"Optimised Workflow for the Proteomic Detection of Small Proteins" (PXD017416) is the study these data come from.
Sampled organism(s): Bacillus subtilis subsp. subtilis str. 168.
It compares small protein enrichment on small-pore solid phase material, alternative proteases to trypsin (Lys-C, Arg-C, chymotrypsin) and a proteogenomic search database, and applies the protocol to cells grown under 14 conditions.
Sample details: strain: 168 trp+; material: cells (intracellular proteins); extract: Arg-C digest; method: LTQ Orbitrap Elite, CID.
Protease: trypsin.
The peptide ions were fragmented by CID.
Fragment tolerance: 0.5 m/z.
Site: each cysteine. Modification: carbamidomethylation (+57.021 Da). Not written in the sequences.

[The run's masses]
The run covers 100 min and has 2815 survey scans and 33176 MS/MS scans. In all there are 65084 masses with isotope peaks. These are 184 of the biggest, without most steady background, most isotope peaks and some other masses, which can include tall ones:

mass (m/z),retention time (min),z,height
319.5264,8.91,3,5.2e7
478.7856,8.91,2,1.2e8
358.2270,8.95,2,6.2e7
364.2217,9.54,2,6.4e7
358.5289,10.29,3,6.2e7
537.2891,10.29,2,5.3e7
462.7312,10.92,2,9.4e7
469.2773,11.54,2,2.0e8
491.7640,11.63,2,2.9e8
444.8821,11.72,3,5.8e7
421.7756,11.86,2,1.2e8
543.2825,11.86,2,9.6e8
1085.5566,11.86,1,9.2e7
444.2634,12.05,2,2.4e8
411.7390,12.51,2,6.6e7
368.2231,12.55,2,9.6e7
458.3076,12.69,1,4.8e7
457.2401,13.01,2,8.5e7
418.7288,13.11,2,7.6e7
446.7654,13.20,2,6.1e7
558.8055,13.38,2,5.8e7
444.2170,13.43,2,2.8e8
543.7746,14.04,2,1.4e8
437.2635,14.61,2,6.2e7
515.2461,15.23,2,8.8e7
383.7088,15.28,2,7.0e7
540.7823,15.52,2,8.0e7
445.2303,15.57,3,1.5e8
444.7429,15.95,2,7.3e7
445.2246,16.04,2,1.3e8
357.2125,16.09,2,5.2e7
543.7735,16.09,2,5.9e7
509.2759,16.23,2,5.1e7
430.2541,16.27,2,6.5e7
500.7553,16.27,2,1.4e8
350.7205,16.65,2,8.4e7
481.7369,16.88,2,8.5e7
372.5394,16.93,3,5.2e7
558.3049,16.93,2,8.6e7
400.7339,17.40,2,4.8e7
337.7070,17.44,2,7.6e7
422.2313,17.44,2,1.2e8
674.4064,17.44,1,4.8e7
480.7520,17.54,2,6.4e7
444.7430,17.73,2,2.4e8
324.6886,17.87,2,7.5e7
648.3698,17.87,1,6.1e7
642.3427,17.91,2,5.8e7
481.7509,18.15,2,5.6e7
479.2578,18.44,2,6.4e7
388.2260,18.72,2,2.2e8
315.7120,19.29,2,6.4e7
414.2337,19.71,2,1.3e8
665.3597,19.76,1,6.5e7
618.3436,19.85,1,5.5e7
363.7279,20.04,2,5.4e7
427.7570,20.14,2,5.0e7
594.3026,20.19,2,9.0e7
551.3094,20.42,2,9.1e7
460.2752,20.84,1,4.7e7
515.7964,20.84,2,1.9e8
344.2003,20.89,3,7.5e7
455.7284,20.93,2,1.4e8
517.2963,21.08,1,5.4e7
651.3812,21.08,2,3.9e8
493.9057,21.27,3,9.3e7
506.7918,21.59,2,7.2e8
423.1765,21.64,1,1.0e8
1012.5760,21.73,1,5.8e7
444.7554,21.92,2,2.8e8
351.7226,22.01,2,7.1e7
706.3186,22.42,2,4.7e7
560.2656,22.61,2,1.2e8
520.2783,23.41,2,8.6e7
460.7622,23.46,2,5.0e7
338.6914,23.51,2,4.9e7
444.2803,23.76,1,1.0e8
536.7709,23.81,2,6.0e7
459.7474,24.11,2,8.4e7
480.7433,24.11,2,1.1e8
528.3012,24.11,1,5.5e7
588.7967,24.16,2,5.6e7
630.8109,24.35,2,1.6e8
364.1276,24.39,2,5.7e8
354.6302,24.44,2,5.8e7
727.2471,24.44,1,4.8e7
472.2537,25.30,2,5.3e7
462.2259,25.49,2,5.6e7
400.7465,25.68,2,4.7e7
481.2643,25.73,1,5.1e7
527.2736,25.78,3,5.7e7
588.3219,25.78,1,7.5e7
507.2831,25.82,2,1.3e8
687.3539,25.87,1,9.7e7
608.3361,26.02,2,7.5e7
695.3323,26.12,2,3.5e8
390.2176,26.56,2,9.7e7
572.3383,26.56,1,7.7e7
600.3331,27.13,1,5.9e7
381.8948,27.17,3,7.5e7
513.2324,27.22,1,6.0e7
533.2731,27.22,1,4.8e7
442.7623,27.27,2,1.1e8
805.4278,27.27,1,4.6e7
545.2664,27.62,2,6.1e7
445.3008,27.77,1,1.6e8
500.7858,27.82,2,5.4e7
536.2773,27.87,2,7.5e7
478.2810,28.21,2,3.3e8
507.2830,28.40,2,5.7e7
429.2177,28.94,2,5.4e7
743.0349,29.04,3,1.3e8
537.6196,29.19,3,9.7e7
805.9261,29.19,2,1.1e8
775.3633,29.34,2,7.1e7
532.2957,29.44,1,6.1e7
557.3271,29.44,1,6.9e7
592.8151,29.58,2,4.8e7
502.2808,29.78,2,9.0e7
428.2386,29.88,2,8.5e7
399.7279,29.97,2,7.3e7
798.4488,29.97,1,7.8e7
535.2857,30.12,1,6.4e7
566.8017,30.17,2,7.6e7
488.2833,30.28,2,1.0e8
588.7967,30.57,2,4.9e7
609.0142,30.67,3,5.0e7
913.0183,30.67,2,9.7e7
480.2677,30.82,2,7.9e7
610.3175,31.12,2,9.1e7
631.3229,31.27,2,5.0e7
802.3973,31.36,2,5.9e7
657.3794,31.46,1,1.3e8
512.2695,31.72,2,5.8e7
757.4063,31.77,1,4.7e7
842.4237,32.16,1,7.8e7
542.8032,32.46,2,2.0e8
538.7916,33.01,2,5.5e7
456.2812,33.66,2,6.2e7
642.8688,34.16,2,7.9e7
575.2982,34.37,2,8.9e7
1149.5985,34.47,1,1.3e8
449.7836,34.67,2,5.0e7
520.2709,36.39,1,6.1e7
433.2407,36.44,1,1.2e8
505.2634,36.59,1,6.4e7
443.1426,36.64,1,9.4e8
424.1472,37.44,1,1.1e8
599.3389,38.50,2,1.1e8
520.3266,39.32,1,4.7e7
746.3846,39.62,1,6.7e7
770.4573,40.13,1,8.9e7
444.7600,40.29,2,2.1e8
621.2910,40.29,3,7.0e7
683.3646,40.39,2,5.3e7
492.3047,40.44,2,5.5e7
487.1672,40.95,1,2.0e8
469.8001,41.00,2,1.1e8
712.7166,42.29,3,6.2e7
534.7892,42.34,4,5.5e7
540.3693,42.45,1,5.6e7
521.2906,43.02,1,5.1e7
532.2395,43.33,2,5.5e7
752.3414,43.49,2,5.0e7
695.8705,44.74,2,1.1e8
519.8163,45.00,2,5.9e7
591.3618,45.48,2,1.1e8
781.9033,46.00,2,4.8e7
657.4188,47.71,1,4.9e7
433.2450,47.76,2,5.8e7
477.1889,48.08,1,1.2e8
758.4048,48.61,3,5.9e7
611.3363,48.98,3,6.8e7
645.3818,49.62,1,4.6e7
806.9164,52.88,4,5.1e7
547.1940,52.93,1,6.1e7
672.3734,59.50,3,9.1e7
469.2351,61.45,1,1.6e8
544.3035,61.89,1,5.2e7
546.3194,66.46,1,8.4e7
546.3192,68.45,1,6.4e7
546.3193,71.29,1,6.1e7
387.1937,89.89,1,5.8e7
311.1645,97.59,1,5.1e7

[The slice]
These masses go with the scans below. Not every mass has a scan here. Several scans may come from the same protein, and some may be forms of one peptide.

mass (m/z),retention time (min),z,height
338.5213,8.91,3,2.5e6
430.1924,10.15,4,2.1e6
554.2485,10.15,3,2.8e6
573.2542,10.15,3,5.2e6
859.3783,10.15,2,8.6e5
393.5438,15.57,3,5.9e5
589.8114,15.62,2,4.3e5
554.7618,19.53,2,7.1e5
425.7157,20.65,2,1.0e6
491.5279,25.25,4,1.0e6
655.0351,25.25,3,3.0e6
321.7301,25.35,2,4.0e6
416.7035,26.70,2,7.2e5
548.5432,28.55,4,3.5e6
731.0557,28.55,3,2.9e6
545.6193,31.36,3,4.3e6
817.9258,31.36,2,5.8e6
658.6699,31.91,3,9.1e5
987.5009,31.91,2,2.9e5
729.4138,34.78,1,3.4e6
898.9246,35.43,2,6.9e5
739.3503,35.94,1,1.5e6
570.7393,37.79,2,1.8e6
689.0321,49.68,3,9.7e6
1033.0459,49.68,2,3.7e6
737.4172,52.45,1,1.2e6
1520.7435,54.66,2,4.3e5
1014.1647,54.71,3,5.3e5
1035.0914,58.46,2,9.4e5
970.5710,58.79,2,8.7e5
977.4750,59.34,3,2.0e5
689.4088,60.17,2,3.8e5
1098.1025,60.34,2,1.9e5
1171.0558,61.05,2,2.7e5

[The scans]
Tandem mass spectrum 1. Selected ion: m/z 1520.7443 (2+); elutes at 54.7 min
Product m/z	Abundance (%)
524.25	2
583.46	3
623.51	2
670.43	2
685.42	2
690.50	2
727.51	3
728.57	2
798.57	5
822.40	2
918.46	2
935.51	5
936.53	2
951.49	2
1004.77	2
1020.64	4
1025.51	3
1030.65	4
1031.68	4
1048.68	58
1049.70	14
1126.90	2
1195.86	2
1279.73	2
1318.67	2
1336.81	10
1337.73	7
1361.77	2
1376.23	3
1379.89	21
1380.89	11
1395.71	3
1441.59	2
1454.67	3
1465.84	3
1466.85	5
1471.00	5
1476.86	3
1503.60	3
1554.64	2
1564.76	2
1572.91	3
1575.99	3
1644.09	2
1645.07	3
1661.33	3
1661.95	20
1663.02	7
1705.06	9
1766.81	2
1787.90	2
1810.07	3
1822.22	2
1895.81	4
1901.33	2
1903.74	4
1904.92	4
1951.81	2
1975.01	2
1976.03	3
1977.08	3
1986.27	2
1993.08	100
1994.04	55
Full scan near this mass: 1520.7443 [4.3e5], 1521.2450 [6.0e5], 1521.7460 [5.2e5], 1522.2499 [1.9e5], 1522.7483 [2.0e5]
Fragment matches: y11 1025.51, y14 +PVD 1336.81, y15 +E 1465.84, y17 +PV 1661.95, y20 +PSF 1993.08, b8 822.40, b9 +L 935.51, b10 +I 1048.68, b13 +PSF 1379.89, b14 +P 1476.86, b15 +V 1575.99, b16 +E 1705.06, b18 +PV 1901.33, y20-H2O 1975.01, y20-NH3 1976.03, b9-NH3 918.46, b10-H2O 1030.65, b13-H2O 1361.77, a10 1020.64, b9 iso1 936.53, b10 iso1 1049.70, y14 iso1 1337.73, b13 iso1 1380.89, y17 iso1 1663.02, y20-NH3 iso1 1977.08, y20 iso1 1994.04
Peptide matches:
* YSAGSKEVLIPSFPVEPVDTTGAGDTFNAA 90%
Protein: Ribokinase (rbsK, P36945)

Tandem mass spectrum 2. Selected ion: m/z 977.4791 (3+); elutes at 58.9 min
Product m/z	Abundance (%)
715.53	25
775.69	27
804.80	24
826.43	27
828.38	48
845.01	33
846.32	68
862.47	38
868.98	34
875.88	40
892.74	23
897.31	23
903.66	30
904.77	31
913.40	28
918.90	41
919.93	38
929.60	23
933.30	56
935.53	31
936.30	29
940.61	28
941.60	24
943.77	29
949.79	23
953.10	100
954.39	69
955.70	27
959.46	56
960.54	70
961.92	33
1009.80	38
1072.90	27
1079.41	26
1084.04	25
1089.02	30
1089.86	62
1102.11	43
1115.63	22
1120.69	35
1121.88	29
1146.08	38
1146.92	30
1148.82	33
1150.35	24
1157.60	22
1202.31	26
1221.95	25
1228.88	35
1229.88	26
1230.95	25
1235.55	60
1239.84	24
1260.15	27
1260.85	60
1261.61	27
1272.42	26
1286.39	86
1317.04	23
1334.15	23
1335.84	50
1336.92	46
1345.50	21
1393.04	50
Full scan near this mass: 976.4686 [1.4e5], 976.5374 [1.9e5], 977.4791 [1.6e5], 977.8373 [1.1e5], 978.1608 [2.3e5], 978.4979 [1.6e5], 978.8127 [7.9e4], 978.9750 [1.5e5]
Fragment matches: y20++ 1120.69, b25++ 1393.04, y8-H2O 913.40
Peptide matches:
* YKPTSNGRRGMTTSDFAEITTDKPEK 30%
Protein: Large ribosomal subunit protein uL2 (rplB, P42919), if the peptide is right

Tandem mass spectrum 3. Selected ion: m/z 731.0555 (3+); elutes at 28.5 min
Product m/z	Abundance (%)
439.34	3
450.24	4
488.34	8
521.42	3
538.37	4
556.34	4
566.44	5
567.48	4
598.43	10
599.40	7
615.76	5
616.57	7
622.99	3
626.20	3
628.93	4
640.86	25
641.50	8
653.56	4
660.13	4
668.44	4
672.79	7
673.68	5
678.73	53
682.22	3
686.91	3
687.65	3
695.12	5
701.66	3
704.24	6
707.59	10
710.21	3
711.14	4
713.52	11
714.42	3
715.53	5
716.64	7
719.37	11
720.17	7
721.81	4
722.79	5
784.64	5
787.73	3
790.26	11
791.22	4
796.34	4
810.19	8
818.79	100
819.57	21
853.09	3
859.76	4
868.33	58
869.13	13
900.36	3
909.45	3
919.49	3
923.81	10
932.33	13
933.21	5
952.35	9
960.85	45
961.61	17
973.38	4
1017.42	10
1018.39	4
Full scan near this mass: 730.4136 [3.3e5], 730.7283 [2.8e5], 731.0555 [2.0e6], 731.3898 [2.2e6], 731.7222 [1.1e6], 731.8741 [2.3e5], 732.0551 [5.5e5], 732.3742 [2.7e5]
Fragment matches: y5 488.34, y7 +NI 715.53, y14++ 790.26, y15++ +G 818.79, y16++ +V 868.33, y17++ +Q 932.33, y18++ +G 960.85, y18+++ 640.86, y19++ +I 1017.42, y19+++ 678.73, y20+++ +S 707.59, b6 556.34
Peptide matches:
* ASIGQVGNEQHELINIGKAGR 99%
Protein: Large ribosomal subunit protein uL2 (rplB, P42919)

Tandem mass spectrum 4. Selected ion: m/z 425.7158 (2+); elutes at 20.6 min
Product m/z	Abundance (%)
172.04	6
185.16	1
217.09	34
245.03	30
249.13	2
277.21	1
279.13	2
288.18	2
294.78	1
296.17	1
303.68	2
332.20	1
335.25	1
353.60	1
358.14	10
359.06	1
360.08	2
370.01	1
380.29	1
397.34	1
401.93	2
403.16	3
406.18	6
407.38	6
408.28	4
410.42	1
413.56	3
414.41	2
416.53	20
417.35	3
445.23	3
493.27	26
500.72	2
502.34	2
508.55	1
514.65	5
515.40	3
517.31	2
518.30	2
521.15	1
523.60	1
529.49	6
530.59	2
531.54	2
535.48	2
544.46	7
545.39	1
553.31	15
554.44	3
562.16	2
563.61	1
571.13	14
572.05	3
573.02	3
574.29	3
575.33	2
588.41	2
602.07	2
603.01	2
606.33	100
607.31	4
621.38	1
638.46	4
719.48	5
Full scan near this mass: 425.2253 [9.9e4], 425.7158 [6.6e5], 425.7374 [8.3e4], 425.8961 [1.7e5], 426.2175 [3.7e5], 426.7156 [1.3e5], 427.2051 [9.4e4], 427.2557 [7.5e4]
Fragment matches: y3 +ACR 406.18, y4 +S 493.27, y5 +L 606.33, y5++ 303.68, y6 +I 719.48, b2 +MI 245.03, b3 +L 358.14, b4 +S 445.23, a2 217.09, precursor-H2O++ 416.53, b3 iso1 359.06, y5 iso1 607.31
Peptide matches:
* MILSACR 80%
Protein: Large ribosomal subunit protein uL2 (rplB, P42919), if the peptide is right

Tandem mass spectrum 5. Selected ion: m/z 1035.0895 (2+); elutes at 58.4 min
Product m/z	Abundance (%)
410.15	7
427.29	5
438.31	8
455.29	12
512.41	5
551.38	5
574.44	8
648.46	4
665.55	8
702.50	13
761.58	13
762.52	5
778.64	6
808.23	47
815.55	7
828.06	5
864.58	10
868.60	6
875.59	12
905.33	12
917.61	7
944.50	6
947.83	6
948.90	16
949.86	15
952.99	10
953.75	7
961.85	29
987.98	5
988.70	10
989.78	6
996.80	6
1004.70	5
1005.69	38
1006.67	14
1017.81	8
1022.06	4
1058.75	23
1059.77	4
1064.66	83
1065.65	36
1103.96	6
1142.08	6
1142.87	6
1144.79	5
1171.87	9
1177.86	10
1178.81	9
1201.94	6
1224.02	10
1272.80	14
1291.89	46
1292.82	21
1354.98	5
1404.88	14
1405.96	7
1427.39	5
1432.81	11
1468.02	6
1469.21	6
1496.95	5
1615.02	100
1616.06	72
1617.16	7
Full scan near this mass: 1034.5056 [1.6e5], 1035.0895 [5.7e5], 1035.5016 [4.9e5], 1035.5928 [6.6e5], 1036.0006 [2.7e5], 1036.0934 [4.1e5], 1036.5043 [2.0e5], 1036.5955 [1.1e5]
Fragment matches: y4 512.41, y8 868.60, y10 +PV 1064.66, y11 +I 1177.86, y12 +N 1291.89, y13 +I 1404.88, y15 +PL 1615.02, y15++ 808.23, b5 455.29, b7 +PL 665.55, b8 +I 778.64, b10 +NI 1005.69, b12 +PV 1201.94, b18++ 905.33, b19++ +I 961.85, b5-NH3 438.31, b7-NH3 648.46, b8-NH3 761.58, b9-NH3 875.59, b10-NH3 988.70, a5 427.29, a9 or y16++ 864.58, b8-NH3 iso1 762.52, b10-NH3 iso1 989.78, b10 iso1 1006.67, y10 iso1 1065.65, y11 iso1 1178.81, y12 iso1 1292.82, y13 iso1 1405.96, y15 iso1 1616.06
Peptide matches:
* VGNALPLINIPVGTVVHNIE 99%
Protein: Large ribosomal subunit protein uL2 (rplB, P42919)

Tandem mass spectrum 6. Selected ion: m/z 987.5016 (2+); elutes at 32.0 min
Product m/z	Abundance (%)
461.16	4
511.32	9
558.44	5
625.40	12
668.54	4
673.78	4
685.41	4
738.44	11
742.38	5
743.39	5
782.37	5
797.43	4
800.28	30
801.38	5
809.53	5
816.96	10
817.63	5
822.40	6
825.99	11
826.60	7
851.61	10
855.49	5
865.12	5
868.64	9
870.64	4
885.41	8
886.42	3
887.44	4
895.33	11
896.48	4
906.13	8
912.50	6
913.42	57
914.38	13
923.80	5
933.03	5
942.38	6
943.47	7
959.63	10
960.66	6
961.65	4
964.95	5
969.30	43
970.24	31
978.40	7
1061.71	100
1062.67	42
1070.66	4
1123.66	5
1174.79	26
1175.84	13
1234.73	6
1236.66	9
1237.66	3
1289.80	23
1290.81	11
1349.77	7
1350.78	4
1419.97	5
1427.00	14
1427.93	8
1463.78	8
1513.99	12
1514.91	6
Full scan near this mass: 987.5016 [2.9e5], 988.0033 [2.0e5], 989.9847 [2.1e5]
Fragment matches: y5 511.32, y6 +N 625.40, y7 +L 738.44, y8 +I 851.61, y10 +PI 1061.71, y11 +I 1174.79, y12 +D 1289.80, y13 +H 1427.00, y14 +S 1513.99, y15++ +H 825.99, y16++ +C 906.13, b3 +YCH 461.16, b5 +SH 685.41, b6 +D 800.28, b7 +I 913.42, b9 +PI 1123.66, b10 +I 1236.66, b11 +L 1349.77, b12 +N 1463.78, b6-H2O 782.37, b7-H2O 895.33, a7 885.41, b6 iso1 801.38, b7-H2O iso1 896.48, b7 iso1 914.38, y10 iso1 1062.67, y11 iso1 1175.84, b10 iso1 1237.66, y12 iso1 1290.81, b11 iso1 1350.78, y13 iso1 1427.93, y14 iso1 1514.91
Peptide matches:
* YCHSHDIPIILNPAPAR 99%
Protein: Ribokinase (rbsK, P36945)

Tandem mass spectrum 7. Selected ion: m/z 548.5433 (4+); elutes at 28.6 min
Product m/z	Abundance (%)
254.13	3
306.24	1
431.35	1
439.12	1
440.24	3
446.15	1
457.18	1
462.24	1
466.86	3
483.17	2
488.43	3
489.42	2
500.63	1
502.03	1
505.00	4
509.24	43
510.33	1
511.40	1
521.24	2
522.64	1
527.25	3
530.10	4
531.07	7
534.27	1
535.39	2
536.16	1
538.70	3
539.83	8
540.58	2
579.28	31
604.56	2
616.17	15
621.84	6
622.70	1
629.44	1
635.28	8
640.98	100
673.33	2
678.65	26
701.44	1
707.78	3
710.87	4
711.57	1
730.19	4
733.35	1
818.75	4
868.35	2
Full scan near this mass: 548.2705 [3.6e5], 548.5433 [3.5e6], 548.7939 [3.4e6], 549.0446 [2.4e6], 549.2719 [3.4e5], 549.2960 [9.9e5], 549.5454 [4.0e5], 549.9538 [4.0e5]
The same neutral mass as scan 3, at another charge and at about the same time. Shared peaks include scan 3's y5, y15++, y18+++ and y19+++.
Fragment matches: y5 488.43, y11++ 604.56, y15++ 818.75, y16+++ +V 579.28, y17+++ +Q 621.84, y18+++ +G 640.98, y19+++ +I 678.65, b3-H2O 254.13
Peptide matches:
* ASIGQVGNEQHELINIGKAGR 99%
Protein: Large ribosomal subunit protein uL2 (rplB, P42919)

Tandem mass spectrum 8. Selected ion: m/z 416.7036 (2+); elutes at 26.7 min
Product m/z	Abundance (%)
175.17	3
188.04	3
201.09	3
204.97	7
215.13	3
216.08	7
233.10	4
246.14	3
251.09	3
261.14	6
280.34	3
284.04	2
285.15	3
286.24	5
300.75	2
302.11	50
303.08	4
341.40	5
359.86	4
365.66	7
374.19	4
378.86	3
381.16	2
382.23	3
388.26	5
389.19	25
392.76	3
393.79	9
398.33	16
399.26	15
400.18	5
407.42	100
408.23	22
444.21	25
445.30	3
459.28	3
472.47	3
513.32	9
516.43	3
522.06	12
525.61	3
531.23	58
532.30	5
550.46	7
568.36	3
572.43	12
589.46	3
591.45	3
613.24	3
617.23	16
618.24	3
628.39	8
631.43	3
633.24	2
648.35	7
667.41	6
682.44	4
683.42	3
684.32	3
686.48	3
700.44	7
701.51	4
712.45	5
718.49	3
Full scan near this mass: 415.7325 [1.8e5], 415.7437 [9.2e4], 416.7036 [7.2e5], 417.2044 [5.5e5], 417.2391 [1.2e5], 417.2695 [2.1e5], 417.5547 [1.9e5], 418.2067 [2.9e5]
Fragment matches: y1 +W 204.97, y2 +P 302.11, y3 +S 389.19, y5 +PM 617.23, b2 +KS 216.08, b4 +PM 444.21, b5 +S 531.23, b6 +P 628.39, b5-H2O 513.32, a3 285.15, precursor-H2O++ 407.42, b4 iso1 445.30, b5 iso1 532.30, y5 iso1 618.24
Peptide matches:
* KSPMSPW 90%
Protein: Large ribosomal subunit protein uL2 (rplB, P42919)

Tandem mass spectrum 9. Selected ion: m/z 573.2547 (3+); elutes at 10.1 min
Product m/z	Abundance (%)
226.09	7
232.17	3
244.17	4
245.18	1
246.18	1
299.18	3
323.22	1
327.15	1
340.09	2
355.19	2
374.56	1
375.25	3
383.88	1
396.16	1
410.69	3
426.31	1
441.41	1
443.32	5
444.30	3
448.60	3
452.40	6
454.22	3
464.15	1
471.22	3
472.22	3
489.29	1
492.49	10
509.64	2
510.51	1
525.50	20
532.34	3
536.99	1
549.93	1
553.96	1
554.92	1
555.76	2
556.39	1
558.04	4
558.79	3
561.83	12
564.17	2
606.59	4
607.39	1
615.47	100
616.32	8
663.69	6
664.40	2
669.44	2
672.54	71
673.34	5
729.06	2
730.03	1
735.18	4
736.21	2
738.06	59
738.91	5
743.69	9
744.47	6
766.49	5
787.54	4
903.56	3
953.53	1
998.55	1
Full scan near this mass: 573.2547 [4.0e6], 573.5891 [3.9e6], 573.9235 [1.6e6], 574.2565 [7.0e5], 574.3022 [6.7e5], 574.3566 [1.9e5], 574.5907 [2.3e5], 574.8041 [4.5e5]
Fragment matches: y2 +GR 232.17, y6 532.34, y8 +PH 766.49, y9 +H 903.56, y9++ 452.40, y12++ +PND 615.47, y13++ +N 672.54, y14++ +M 738.06, y14+++ 492.49, y15++ +V 787.54, b3 +GSV 244.17, b4 +M 375.25, b10++ 525.50, b15++ 743.69, b5-H2O 471.22
Peptide matches:
* GSVMNPNDHPHGGGEGR 99%
Protein: Large ribosomal subunit protein uL2 (rplB, P42919)

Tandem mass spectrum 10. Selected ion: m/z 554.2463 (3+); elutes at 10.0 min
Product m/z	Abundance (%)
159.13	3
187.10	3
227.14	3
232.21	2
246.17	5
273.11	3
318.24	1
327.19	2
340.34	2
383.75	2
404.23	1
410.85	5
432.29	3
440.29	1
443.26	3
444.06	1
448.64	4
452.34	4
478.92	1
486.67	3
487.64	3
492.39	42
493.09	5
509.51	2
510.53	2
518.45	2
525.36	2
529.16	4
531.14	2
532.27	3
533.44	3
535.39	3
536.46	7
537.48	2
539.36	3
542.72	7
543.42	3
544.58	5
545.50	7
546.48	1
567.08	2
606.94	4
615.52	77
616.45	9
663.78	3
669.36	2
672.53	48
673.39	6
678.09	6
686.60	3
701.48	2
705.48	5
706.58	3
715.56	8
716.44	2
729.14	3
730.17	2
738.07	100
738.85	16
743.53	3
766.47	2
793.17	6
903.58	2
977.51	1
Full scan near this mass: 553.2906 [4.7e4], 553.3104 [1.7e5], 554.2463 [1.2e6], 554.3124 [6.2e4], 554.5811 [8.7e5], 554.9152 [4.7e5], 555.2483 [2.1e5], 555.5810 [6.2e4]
Compared with scan 9, this peptide measures about 57.03 Da lighter. The two peak together, so the shorter may have broken off the longer in the ion source. Shared peaks include scan 9's y6, y9, y9++, y12++, y13++, y14++ and y14+++. Moved by the same mass, divided by the ion's charge: that scan's b3 to 187.10 (b2 here), b15++ to 715.56 (b14++ here).
Fragment matches: y6 532.27, y7 +H 669.36, y9 +HP 903.58, y9++ 452.34, y12++ +PND 615.52, y13++ +N 672.53, y14++ +M 738.07, y14+++ 492.39, b2 +SV 187.10, b4 +MN 432.29, b5 +P 529.16, b14++ 715.56, a2 159.13
Peptide matches:
* SVMNPNDHPHGGGEGR 99%
Protein: Large ribosomal subunit protein uL2 (rplB, P42919)

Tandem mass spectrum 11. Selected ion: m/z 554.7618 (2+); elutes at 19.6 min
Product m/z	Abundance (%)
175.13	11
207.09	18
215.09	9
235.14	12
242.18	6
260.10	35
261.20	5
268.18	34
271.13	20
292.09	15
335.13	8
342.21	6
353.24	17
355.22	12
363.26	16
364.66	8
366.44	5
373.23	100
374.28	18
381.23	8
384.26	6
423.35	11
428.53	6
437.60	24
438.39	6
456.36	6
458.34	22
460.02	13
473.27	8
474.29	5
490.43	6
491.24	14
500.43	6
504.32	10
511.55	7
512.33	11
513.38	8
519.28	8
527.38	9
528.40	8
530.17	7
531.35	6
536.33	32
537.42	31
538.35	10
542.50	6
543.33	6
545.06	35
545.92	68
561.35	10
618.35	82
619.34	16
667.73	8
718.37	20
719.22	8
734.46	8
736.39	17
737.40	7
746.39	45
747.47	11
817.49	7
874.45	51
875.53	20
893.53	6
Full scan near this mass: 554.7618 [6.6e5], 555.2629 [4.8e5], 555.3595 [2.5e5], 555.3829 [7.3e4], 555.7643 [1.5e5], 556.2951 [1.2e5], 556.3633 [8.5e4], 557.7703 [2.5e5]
Fragment matches: y1 +R 175.13, y3 +PT 373.23, y4 +M 504.32, y5 +G 561.35, y6 +G 618.35, y7 +Q 746.39, y8 +A 817.49, y9 +G 874.45, b2 +SF 235.14, b3 +G 292.09, b4 +A 363.26, b5 +Q 491.24, b8 +GGM 736.39, y3-H2O 355.22, b5-H2O 473.27, b6-H2O 530.17, b8-H2O 718.37, a2 207.09, a4 335.13, precursor-H2O++ 545.92, y3 iso1 374.28, y6 iso1 619.34, b8-H2O iso1 719.22, b8 iso1 737.40, y7 iso1 747.47, y9 iso1 875.53
Peptide matches:
* SFGAQGGMPTR 99%
Protein: Ribokinase (rbsK, P36945)

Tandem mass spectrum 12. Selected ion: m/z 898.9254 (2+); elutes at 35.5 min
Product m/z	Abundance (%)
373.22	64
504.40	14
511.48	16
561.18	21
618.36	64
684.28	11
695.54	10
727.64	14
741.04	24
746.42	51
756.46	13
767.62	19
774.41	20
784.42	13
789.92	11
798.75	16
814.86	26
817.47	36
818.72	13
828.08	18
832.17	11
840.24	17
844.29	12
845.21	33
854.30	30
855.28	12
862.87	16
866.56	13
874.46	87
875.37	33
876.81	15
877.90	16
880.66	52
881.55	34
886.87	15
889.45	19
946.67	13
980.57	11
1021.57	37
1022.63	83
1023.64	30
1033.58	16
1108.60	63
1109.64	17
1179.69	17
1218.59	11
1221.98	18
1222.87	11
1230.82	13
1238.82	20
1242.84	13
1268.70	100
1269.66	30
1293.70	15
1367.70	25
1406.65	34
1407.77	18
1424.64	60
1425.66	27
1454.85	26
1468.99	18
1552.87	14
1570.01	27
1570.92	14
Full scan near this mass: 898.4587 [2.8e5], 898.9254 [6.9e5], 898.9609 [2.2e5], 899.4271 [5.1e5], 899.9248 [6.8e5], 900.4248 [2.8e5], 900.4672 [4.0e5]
Against scan 11, the neutral mass is about 688.33 Da heavier. The peaks in common include scan 11's y3, y4, y6, y7, y8 and y9. Shifted by that mass: that scan's b3 to 980.57 (b10 here), b5 to 1179.69 (b12 here), b8 to 1424.64 (b15 here).
Fragment matches: y3 +PTR 373.22, y4 +M 504.40, y6 +GG 618.36, y7 +Q 746.42, y8 +A 817.47, y9 +G 874.46, y10 +F 1021.57, y11 +S 1108.60, y12 +C 1268.70, y13 +V 1367.70, y13++ 684.28, y14 +S 1454.85, y15++ +L 784.42, y16++ +S 828.08, b10 980.57, b12 +AQ 1179.69, b14 +GG 1293.70, b15 +M 1424.64, b11-H2O 1033.58, b13-H2O 1218.59, b15-H2O 1406.65, y10++ or b6-H2O 511.48, y9 iso1 875.37, y11 iso1 1109.64, y12 iso1 1269.66, b15-H2O iso1 1407.77, b15 iso1 1425.66
Peptide matches:
* AASLSVCSFGAQGGMPTR 99%
Protein: Ribokinase (rbsK, P36945)

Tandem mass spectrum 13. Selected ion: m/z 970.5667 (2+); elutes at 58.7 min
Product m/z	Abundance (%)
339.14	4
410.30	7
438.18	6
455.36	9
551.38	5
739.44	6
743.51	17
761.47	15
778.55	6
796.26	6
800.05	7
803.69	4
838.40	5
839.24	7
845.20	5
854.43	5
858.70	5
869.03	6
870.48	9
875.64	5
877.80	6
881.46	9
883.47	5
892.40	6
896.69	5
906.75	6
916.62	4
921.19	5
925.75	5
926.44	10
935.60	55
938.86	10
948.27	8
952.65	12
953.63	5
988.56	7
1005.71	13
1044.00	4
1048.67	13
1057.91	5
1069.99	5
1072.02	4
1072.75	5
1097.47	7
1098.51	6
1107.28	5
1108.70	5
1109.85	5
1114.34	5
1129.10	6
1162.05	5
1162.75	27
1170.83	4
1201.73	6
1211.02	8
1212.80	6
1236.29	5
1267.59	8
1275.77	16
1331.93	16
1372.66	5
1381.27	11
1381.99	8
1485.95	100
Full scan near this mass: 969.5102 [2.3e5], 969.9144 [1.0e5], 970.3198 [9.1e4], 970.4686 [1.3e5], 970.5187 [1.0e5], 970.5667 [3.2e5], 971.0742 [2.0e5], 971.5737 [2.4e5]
Relative to scan 5, this peptide measures about 129.05 Da lighter. The peaks in common include scan 5's b5, b8, b10 and b12. Moved by the same mass: that scan's y8 to 739.44 (y7 here), y10 to 935.60 (y9 here), y11 to 1048.67 (y10 here), y12 to 1162.75 (y11 here), y13 to 1275.77 (y12 here).
Fragment matches: y7 739.44, y8 +V 838.40, y9 +P 935.60, y10 +I 1048.67, y11 +N 1162.75, y12 +I 1275.77, y14 +PL 1485.95, y14++ 743.51, y15++ +L 800.05, y18++ +GNA 921.19, b5 455.36, b8 +PLI 778.55, b10 +NI 1005.71, b12 +PV 1201.73, b8-NH3 761.47, b9-NH3 875.64, b10-NH3 988.56, a14 1331.93
Peptide matches:
* VGNALPLINIPVGTVVHNI 99%
Protein: Large ribosomal subunit protein uL2 (rplB, P42919)

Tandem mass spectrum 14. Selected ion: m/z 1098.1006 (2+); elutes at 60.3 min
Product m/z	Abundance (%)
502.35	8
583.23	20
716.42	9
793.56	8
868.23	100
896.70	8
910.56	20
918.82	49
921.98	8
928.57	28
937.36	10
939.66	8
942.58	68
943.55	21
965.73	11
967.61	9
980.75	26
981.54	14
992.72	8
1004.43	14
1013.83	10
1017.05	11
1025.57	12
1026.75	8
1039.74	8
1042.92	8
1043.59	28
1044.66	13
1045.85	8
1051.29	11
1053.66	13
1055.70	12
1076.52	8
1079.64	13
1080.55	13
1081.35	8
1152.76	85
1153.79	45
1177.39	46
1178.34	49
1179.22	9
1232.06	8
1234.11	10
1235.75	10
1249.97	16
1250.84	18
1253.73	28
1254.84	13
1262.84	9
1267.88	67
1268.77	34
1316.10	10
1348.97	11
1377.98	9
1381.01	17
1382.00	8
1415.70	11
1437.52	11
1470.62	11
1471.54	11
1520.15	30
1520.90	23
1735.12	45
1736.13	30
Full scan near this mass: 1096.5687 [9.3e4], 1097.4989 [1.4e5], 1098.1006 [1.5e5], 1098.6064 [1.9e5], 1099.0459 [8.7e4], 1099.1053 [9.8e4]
Fragment matches: y4 502.35, y6 +TI 716.42, y8 +PE 942.58, y9 +L 1055.70, y10 +P 1152.76, y11 +D 1267.88, y15 1735.12, y15++ 868.23, y16++ +T 918.82, b8 928.57, b9 +D 1043.59, b11 +PL 1253.73, y18-H2O++ 1039.74, b8-H2O 910.56, b9-H2O 1025.57, b11-H2O 1235.75, y8 iso1 943.55, b9-H2O iso1 1026.75, b9 iso1 1044.66, y10 iso1 1153.79, b11 iso1 1254.84, y11 iso1 1268.77, y15 iso1 1736.13
Peptide matches:
* VFLTPEQIDPLPETIDVIR 99%
Protein: Gluconeogenesis factor (mgfK, O06974)

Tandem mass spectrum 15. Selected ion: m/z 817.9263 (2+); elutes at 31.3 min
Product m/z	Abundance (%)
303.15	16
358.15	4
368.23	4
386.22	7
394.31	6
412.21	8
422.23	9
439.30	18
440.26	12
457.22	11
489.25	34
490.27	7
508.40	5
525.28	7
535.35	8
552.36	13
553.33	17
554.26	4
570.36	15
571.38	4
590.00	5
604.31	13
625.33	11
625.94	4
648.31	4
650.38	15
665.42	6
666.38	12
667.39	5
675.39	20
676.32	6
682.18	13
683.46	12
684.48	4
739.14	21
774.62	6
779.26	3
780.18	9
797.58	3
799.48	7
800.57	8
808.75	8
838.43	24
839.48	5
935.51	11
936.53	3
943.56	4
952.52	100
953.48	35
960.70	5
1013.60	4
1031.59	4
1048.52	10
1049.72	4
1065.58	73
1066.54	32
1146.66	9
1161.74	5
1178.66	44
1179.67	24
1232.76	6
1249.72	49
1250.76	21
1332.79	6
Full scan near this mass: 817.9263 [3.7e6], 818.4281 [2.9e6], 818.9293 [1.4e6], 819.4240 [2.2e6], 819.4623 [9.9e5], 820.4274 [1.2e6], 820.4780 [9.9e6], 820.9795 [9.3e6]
Fragment matches: y2 +KR 303.15, y4 +GE 489.25, y5 +D 604.31, y6 +A 675.39, y7 +Y 838.43, y8 +N 952.52, y9 +I 1065.58, y10 +L 1178.66, y10++ 590.00, y11 +A 1249.72, y11++ 625.33, y12++ +I 682.18, y13++ +N 739.14, y14++ +A 774.62, b4 386.22, b5 +A 457.22, b6 +L 570.36, b7 +I 683.46, b8 +N 797.58, b10 +YA 1031.59, b11 +D 1146.66, b13 +GE 1332.79, y8-NH3 935.51, y9-NH3 1048.52, b4-H2O 368.23, b5-H2O 439.30, b6-H2O 552.36, b6-NH3 553.33, b7-H2O 665.42, b7-NH3 666.38, b9-NH3 943.56, b10-H2O 1013.60, a4 358.15, y4 iso1 490.27, b6-NH3 iso1 554.26, b6 iso1 571.38, b7-NH3 iso1 667.39, y6 iso1 676.32, b7 iso1 684.48, y7 iso1 839.48, y8-NH3 iso1 936.53, y8 iso1 953.48, y9-NH3 iso1 1049.72, y9 iso1 1066.54, y10 iso1 1179.67, y11 iso1 1250.76
Peptide matches:
* SANIALINYADGEKR 99%
Protein: Large ribosomal subunit protein uL2 (rplB, P42919)

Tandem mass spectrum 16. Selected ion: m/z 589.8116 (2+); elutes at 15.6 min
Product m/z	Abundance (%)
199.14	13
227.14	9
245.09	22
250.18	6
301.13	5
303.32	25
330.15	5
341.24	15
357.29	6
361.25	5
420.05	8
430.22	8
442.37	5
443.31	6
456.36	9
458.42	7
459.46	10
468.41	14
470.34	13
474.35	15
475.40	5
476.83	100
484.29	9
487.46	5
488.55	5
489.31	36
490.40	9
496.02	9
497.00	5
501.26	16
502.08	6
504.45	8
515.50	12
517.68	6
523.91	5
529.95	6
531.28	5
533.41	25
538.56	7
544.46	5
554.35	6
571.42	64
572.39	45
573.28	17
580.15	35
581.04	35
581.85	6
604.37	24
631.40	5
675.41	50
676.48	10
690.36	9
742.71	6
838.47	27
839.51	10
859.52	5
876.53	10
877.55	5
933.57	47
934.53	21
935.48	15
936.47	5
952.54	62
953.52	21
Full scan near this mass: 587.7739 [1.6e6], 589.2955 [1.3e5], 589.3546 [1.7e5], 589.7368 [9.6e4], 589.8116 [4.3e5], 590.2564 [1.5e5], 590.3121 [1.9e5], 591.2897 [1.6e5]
Compared with scan 15, this peptide measures about 456.23 Da lighter. Recurring here: scan 15's y2, y4, y5, y6, y7 and y8. Moved by the same mass: that scan's b7 to 227.14 (b2 here), b8 to 341.24 (b3 here), b11 to 690.36 (b6 here), b13 to 876.53 (b8 here).
Fragment matches: y2 +KR 303.32, y4 +GE 489.31, y5 +D 604.37, y6 +A 675.41, y7 +Y 838.47, y7++ 420.05, y8 +N 952.54, y8++ 476.83, y9++ +I 533.41, b2 +LI 227.14, b3 +N 341.24, b4 +Y 504.45, b6 +AD 690.36, b8 +GE 876.53, b8-NH3 859.52, a2 199.14, y4 iso1 490.40, y6 iso1 676.48, y7 iso1 839.51, b8 iso1 877.55, y8 iso1 953.52
Peptide matches:
* LINYADGEKR 99%
Protein: Large ribosomal subunit protein uL2 (rplB, P42919)

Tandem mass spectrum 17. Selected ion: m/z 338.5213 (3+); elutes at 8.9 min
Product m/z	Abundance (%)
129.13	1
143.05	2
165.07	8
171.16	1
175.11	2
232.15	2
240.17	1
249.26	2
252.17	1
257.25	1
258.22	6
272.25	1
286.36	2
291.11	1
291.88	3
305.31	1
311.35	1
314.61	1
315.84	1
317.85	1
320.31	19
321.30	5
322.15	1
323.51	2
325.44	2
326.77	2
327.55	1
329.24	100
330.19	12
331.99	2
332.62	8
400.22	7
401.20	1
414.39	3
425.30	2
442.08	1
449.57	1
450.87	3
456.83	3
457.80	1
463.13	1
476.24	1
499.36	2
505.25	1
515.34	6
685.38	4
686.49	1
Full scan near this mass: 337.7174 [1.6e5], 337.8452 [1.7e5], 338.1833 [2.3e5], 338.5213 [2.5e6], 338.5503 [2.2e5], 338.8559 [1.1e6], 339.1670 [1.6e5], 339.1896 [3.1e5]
Fragment matches: y2 +GR 232.15, y3 +P 329.24, y3++ 165.07, y5 +GI 499.36, b3 +RDK 400.22, b4 +D 515.34, b4++ 258.22, b6 +GI 685.38, precursor-H2O+++ 332.62, b3 iso1 401.20, b6 iso1 686.49
Peptide matches:
* RDKDGIPGR 99%
Protein: Large ribosomal subunit protein uL2 (rplB, P42919)

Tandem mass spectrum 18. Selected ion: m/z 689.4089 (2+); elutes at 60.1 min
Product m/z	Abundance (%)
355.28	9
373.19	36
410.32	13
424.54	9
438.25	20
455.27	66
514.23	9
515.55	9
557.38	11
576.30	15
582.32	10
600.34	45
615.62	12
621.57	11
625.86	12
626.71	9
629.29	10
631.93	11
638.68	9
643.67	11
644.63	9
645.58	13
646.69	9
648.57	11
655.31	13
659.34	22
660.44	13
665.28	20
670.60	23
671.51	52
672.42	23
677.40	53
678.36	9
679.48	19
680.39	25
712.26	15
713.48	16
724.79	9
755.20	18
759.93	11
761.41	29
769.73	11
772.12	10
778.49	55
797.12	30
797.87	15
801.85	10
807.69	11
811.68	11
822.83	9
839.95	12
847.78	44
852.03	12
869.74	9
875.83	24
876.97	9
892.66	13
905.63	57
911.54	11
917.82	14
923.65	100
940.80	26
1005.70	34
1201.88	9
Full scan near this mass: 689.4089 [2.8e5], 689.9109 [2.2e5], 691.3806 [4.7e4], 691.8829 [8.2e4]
Compared with scan 13, the neutral mass is about 562.32 Da lighter. Shared peaks include scan 13's b5, b8, b10 and b12. Shifted by that mass: scan 13's y9 to 373.19 (y4 here), y11 to 600.34 (y6 here), y12 to 713.48 (y7 here), y14 to 923.65 (y9 here).
Fragment matches: y4 373.19, y6 +NI 600.34, y7 +I 713.48, y9 +PL 923.65, b5 455.27, b8 +PLI 778.49, b9 +N 892.66, b10 +I 1005.70, b12 +PV 1201.88, y6-H2O 582.32, b5-NH3 438.25, precursor-H2O++ 680.39
Peptide matches:
* VGNALPLINIPVGT 90%
Protein: Large ribosomal subunit protein uL2 (rplB, P42919)

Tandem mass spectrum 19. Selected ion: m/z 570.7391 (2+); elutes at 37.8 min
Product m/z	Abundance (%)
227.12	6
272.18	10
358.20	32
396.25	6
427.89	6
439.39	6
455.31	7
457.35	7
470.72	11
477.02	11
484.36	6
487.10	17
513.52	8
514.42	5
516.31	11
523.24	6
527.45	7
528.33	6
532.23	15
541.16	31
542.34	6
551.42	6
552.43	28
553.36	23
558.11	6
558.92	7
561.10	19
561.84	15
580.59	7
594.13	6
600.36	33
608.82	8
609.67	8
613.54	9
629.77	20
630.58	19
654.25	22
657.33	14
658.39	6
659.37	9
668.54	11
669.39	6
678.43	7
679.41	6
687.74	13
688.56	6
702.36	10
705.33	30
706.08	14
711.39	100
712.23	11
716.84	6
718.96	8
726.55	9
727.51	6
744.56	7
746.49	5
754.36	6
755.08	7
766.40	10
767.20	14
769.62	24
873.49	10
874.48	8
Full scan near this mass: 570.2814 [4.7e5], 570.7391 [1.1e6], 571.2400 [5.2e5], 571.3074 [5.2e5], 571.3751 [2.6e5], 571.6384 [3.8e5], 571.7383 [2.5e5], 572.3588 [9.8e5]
Fragment matches: y5 541.16, y6 +I 654.25, b4 487.10, b5 +I 600.36, b6 +G 657.33, y5-H2O 523.24, precursor-H2O++ 561.84, y5 iso1 542.34, b6 iso1 658.39
Peptide matches:
* NICVIGSCSM 45%
Protein: Ribokinase (rbsK, P36945), if the peptide is right

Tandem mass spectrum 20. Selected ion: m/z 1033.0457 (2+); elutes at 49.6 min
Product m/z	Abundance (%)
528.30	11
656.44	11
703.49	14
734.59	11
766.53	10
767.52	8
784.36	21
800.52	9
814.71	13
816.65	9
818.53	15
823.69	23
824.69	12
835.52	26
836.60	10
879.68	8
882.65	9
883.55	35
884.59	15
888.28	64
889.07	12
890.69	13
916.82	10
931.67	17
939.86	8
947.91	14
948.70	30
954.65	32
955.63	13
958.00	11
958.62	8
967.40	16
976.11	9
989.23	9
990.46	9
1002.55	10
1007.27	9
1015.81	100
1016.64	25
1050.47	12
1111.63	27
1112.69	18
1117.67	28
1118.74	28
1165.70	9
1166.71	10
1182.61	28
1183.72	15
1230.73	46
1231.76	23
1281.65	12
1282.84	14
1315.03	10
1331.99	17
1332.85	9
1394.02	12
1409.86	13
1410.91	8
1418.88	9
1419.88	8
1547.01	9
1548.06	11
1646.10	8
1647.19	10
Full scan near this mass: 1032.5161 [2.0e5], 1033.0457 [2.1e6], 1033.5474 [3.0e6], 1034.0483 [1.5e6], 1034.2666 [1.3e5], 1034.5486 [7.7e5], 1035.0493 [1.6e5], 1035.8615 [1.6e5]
Fragment matches: y8 835.52, y9 +L 948.70, y10 +Y 1111.63, y11 +A 1182.61, y12 +V 1281.65, y13 +Q 1409.86, y16++ +LEK 890.69, b5 528.30, b6 +K 656.44, b7 +Q 784.36, b8 +V 883.55, b9 +A 954.65, b10 +Y 1117.67, b11 +L 1230.73, b13 +TS 1418.88, b14 +K 1547.01, b15 +V 1646.10, b15++ 823.69, b16++ +E 888.28, y17-NH3++ 939.86, b7-H2O 766.53, y8 iso1 836.60, b8 iso1 884.59, b9 iso1 955.63, y10 iso1 1112.69, y11 iso1 1183.72, b11 iso1 1231.76, y13 iso1 1410.91, b13 iso1 1419.88, b14 iso1 1548.06
Peptide matches:
* VADLEKQVAYLTSKVEGTN 99%
Protein: SPbeta prophage-derived stress response protein SCP1 (yorD, P68575)

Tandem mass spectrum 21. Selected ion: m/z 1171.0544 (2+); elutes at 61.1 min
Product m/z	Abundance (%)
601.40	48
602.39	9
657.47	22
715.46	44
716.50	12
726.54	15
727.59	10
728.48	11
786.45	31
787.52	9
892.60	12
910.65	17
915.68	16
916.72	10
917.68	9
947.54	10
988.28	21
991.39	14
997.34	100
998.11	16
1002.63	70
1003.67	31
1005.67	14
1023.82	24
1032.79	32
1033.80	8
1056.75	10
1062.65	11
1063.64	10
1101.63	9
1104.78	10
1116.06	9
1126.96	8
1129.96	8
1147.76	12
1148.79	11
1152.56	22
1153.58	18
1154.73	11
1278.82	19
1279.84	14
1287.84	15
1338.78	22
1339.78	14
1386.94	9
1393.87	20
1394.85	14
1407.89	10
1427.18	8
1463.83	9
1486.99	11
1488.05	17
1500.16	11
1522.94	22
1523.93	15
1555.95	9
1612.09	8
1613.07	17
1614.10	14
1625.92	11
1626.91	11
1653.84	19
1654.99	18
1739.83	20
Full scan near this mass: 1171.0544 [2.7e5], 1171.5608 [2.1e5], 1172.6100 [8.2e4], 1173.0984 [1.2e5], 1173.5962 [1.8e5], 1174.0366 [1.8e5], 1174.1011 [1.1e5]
Fragment matches: y5 601.40, y6 +N 715.46, y7 +A 786.45, y8 +E 915.68, y9 +S 1002.63, y11 +LY 1278.82, y12 +D 1393.87, y13 +E 1522.94, y14 +M 1653.84, y17++ +PEL 997.34, y18++ +A 1032.79, b8 947.54, b9 +D 1062.65, b11 +LY 1338.78, b14 +SEA 1625.92, b15 +N 1739.83, b12-H2O 1407.89, y10-H2O or a10 1147.76, y5 iso1 602.39, y6 iso1 716.50, y7 iso1 787.52, y8 iso1 916.72, y9 iso1 1003.67, y11 iso1 1279.84, b11 iso1 1339.78, y12 iso1 1394.85, y13 iso1 1523.93, b14 iso1 1626.91, y14 iso1 1654.99
Peptide matches:
* IYAPELMEDLYSEANPLTDR at M+1 90%
Protein: Transcriptional regulatory protein DesR (desR, O34723)

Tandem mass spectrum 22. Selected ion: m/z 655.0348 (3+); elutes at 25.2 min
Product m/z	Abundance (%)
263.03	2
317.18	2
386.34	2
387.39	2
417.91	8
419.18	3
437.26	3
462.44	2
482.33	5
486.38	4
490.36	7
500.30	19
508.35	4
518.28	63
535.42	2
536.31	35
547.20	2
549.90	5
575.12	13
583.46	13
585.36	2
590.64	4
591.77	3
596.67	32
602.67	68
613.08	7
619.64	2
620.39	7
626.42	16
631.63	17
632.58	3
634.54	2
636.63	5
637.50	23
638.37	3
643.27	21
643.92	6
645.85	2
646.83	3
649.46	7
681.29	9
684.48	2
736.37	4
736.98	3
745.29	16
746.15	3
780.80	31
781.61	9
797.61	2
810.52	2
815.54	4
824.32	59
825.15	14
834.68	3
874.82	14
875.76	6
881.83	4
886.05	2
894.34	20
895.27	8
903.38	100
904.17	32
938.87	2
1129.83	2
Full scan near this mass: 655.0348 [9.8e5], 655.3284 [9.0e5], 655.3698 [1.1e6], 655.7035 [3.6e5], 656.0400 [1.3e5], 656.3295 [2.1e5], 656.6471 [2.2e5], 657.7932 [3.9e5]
Fragment matches: y4 486.38, y7 +GKY 834.68, y10++ +GKE 575.12, y11++ +L 631.63, y12++ +V 681.29, y13++ +Q 745.29, y14++ +A 780.80, y15++ +S 824.32, y16++ +T 874.82, y16+++ 583.46, y17++ +G 903.38, y17+++ 602.67, y18+++ +A 626.42, b4 317.18
Peptide matches:
* SAGTSAQVLGKEGKYVLVR 99%
Protein: Large ribosomal subunit protein uL2 (rplB, P42919)

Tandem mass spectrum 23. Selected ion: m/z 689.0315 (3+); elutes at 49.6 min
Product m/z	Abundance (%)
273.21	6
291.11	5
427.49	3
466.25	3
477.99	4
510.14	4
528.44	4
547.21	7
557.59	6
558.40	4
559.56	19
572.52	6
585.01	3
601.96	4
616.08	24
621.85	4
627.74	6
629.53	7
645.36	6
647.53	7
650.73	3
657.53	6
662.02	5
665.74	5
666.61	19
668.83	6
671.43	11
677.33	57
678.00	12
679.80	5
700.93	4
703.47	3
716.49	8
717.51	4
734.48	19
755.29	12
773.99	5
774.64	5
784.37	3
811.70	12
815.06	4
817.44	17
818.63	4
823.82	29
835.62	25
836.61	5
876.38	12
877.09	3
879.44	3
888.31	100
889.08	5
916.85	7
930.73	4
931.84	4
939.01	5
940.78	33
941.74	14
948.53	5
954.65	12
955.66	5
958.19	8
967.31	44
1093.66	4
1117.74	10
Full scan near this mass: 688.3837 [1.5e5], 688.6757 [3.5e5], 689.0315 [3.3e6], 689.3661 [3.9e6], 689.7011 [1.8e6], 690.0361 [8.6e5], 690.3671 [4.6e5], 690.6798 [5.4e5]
Same neutral mass as scan 20, in a different charge state and at about the same time. Shared peaks include that scan's b5, b9, b10, b15++, b16++, y8 and y9.
Fragment matches: y6 647.53, y7 +S 734.48, y8 +T 835.62, y9 +L 948.53, b5 528.44, b9 954.65, b9++ 477.99, b10 +Y 1117.74, b10++ 559.56, b11++ +L 616.08, b12++ +T 666.61, b15++ +SKV 823.82, b16++ +E 888.31, b18++ +GT 967.31, y3-H2O 273.21, y6-H2O 629.53, y7-H2O 716.49, y8-H2O 817.44, y10-H2O 1093.66, y8-H2O iso1 818.63, y8 iso1 836.61, b9 iso1 955.66
Peptide matches:
* VADLEKQVAYLTSKVEGTN 99%
Protein: SPbeta prophage-derived stress response protein SCP1 (yorD, P68575)

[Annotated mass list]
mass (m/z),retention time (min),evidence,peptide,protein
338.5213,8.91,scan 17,RDKDGIPGR,rplB
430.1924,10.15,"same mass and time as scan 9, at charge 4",GSVMNPNDHPHGGGEGR,rplB
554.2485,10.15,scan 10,SVMNPNDHPHGGGEGR,rplB
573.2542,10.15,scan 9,GSVMNPNDHPHGGGEGR,rplB
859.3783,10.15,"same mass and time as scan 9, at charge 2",GSVMNPNDHPHGGGEGR,rplB
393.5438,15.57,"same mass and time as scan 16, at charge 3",LINYADGEKR,rplB
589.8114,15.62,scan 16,LINYADGEKR,rplB
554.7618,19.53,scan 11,SFGAQGGMPTR,rbsK
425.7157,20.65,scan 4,MILSACR (uncertain),"rplB, if the peptide is right"
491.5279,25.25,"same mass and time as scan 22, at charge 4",SAGTSAQVLGKEGKYVLVR,rplB
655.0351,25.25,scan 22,SAGTSAQVLGKEGKYVLVR,rplB
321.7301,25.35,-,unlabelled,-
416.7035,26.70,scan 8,KSPMSPW,rplB
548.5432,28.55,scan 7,ASIGQVGNEQHELINIGKAGR,rplB
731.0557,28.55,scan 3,ASIGQVGNEQHELINIGKAGR,rplB
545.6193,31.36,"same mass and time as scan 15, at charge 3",SANIALINYADGEKR,rplB
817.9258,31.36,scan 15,SANIALINYADGEKR,rplB
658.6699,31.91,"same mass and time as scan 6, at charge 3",YCHSHDIPIILNPAPAR,rbsK
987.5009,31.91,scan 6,YCHSHDIPIILNPAPAR,rbsK
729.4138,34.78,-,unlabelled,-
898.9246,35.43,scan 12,AASLSVCSFGAQGGMPTR,rbsK
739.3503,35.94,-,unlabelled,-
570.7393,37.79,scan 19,NICVIGSCSM (only a guess),"rbsK, if the peptide is right"
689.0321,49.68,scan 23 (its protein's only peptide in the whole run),VADLEKQVAYLTSKVEGTN,yorD (rests on one peptide)
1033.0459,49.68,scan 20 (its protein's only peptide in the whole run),VADLEKQVAYLTSKVEGTN,yorD (rests on one peptide)
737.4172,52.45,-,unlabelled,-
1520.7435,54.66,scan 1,YSAGSKEVLIPSFPVEPVDTTGAGDTFNAA,rbsK
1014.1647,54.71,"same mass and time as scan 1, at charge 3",YSAGSKEVLIPSFPVEPVDTTGAGDTFNAA,rbsK
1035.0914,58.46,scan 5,VGNALPLINIPVGTVVHNIE,rplB
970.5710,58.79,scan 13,VGNALPLINIPVGTVVHNI,rplB
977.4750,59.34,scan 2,YKPTSNGRRGMTTSDFAEITTDKPEK (only a guess),"rplB, if the peptide is right"
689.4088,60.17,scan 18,VGNALPLINIPVGT,rplB
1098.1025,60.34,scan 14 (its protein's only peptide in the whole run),VFLTPEQIDPLPETIDVIR,mgfK (rests on one peptide)
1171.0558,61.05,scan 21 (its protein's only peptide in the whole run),IYAPELMEDLYSEANPLTDR at M+1,desR (rests on one peptide)

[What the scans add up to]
- Scans 1, 6, 11 and 12: 4 peptides of Ribokinase (rbsK, P36945). These scans cover residues 151-167, 218-247 and 268-285 of its 293 residues. Scan 19 may belong here too.
- Scans 3, 5, 7, 8, 9, 10, 13, 15, 16, 17, 18 and 22: 11 peptides of Large ribosomal subunit protein uL2 (rplB, P42919). These scans cover residues 69-77, 88-102, 126-145, 157-175, 190-210, 222-238 and 244-250 of its 277 residues. Scans 2 and 4 may belong here too.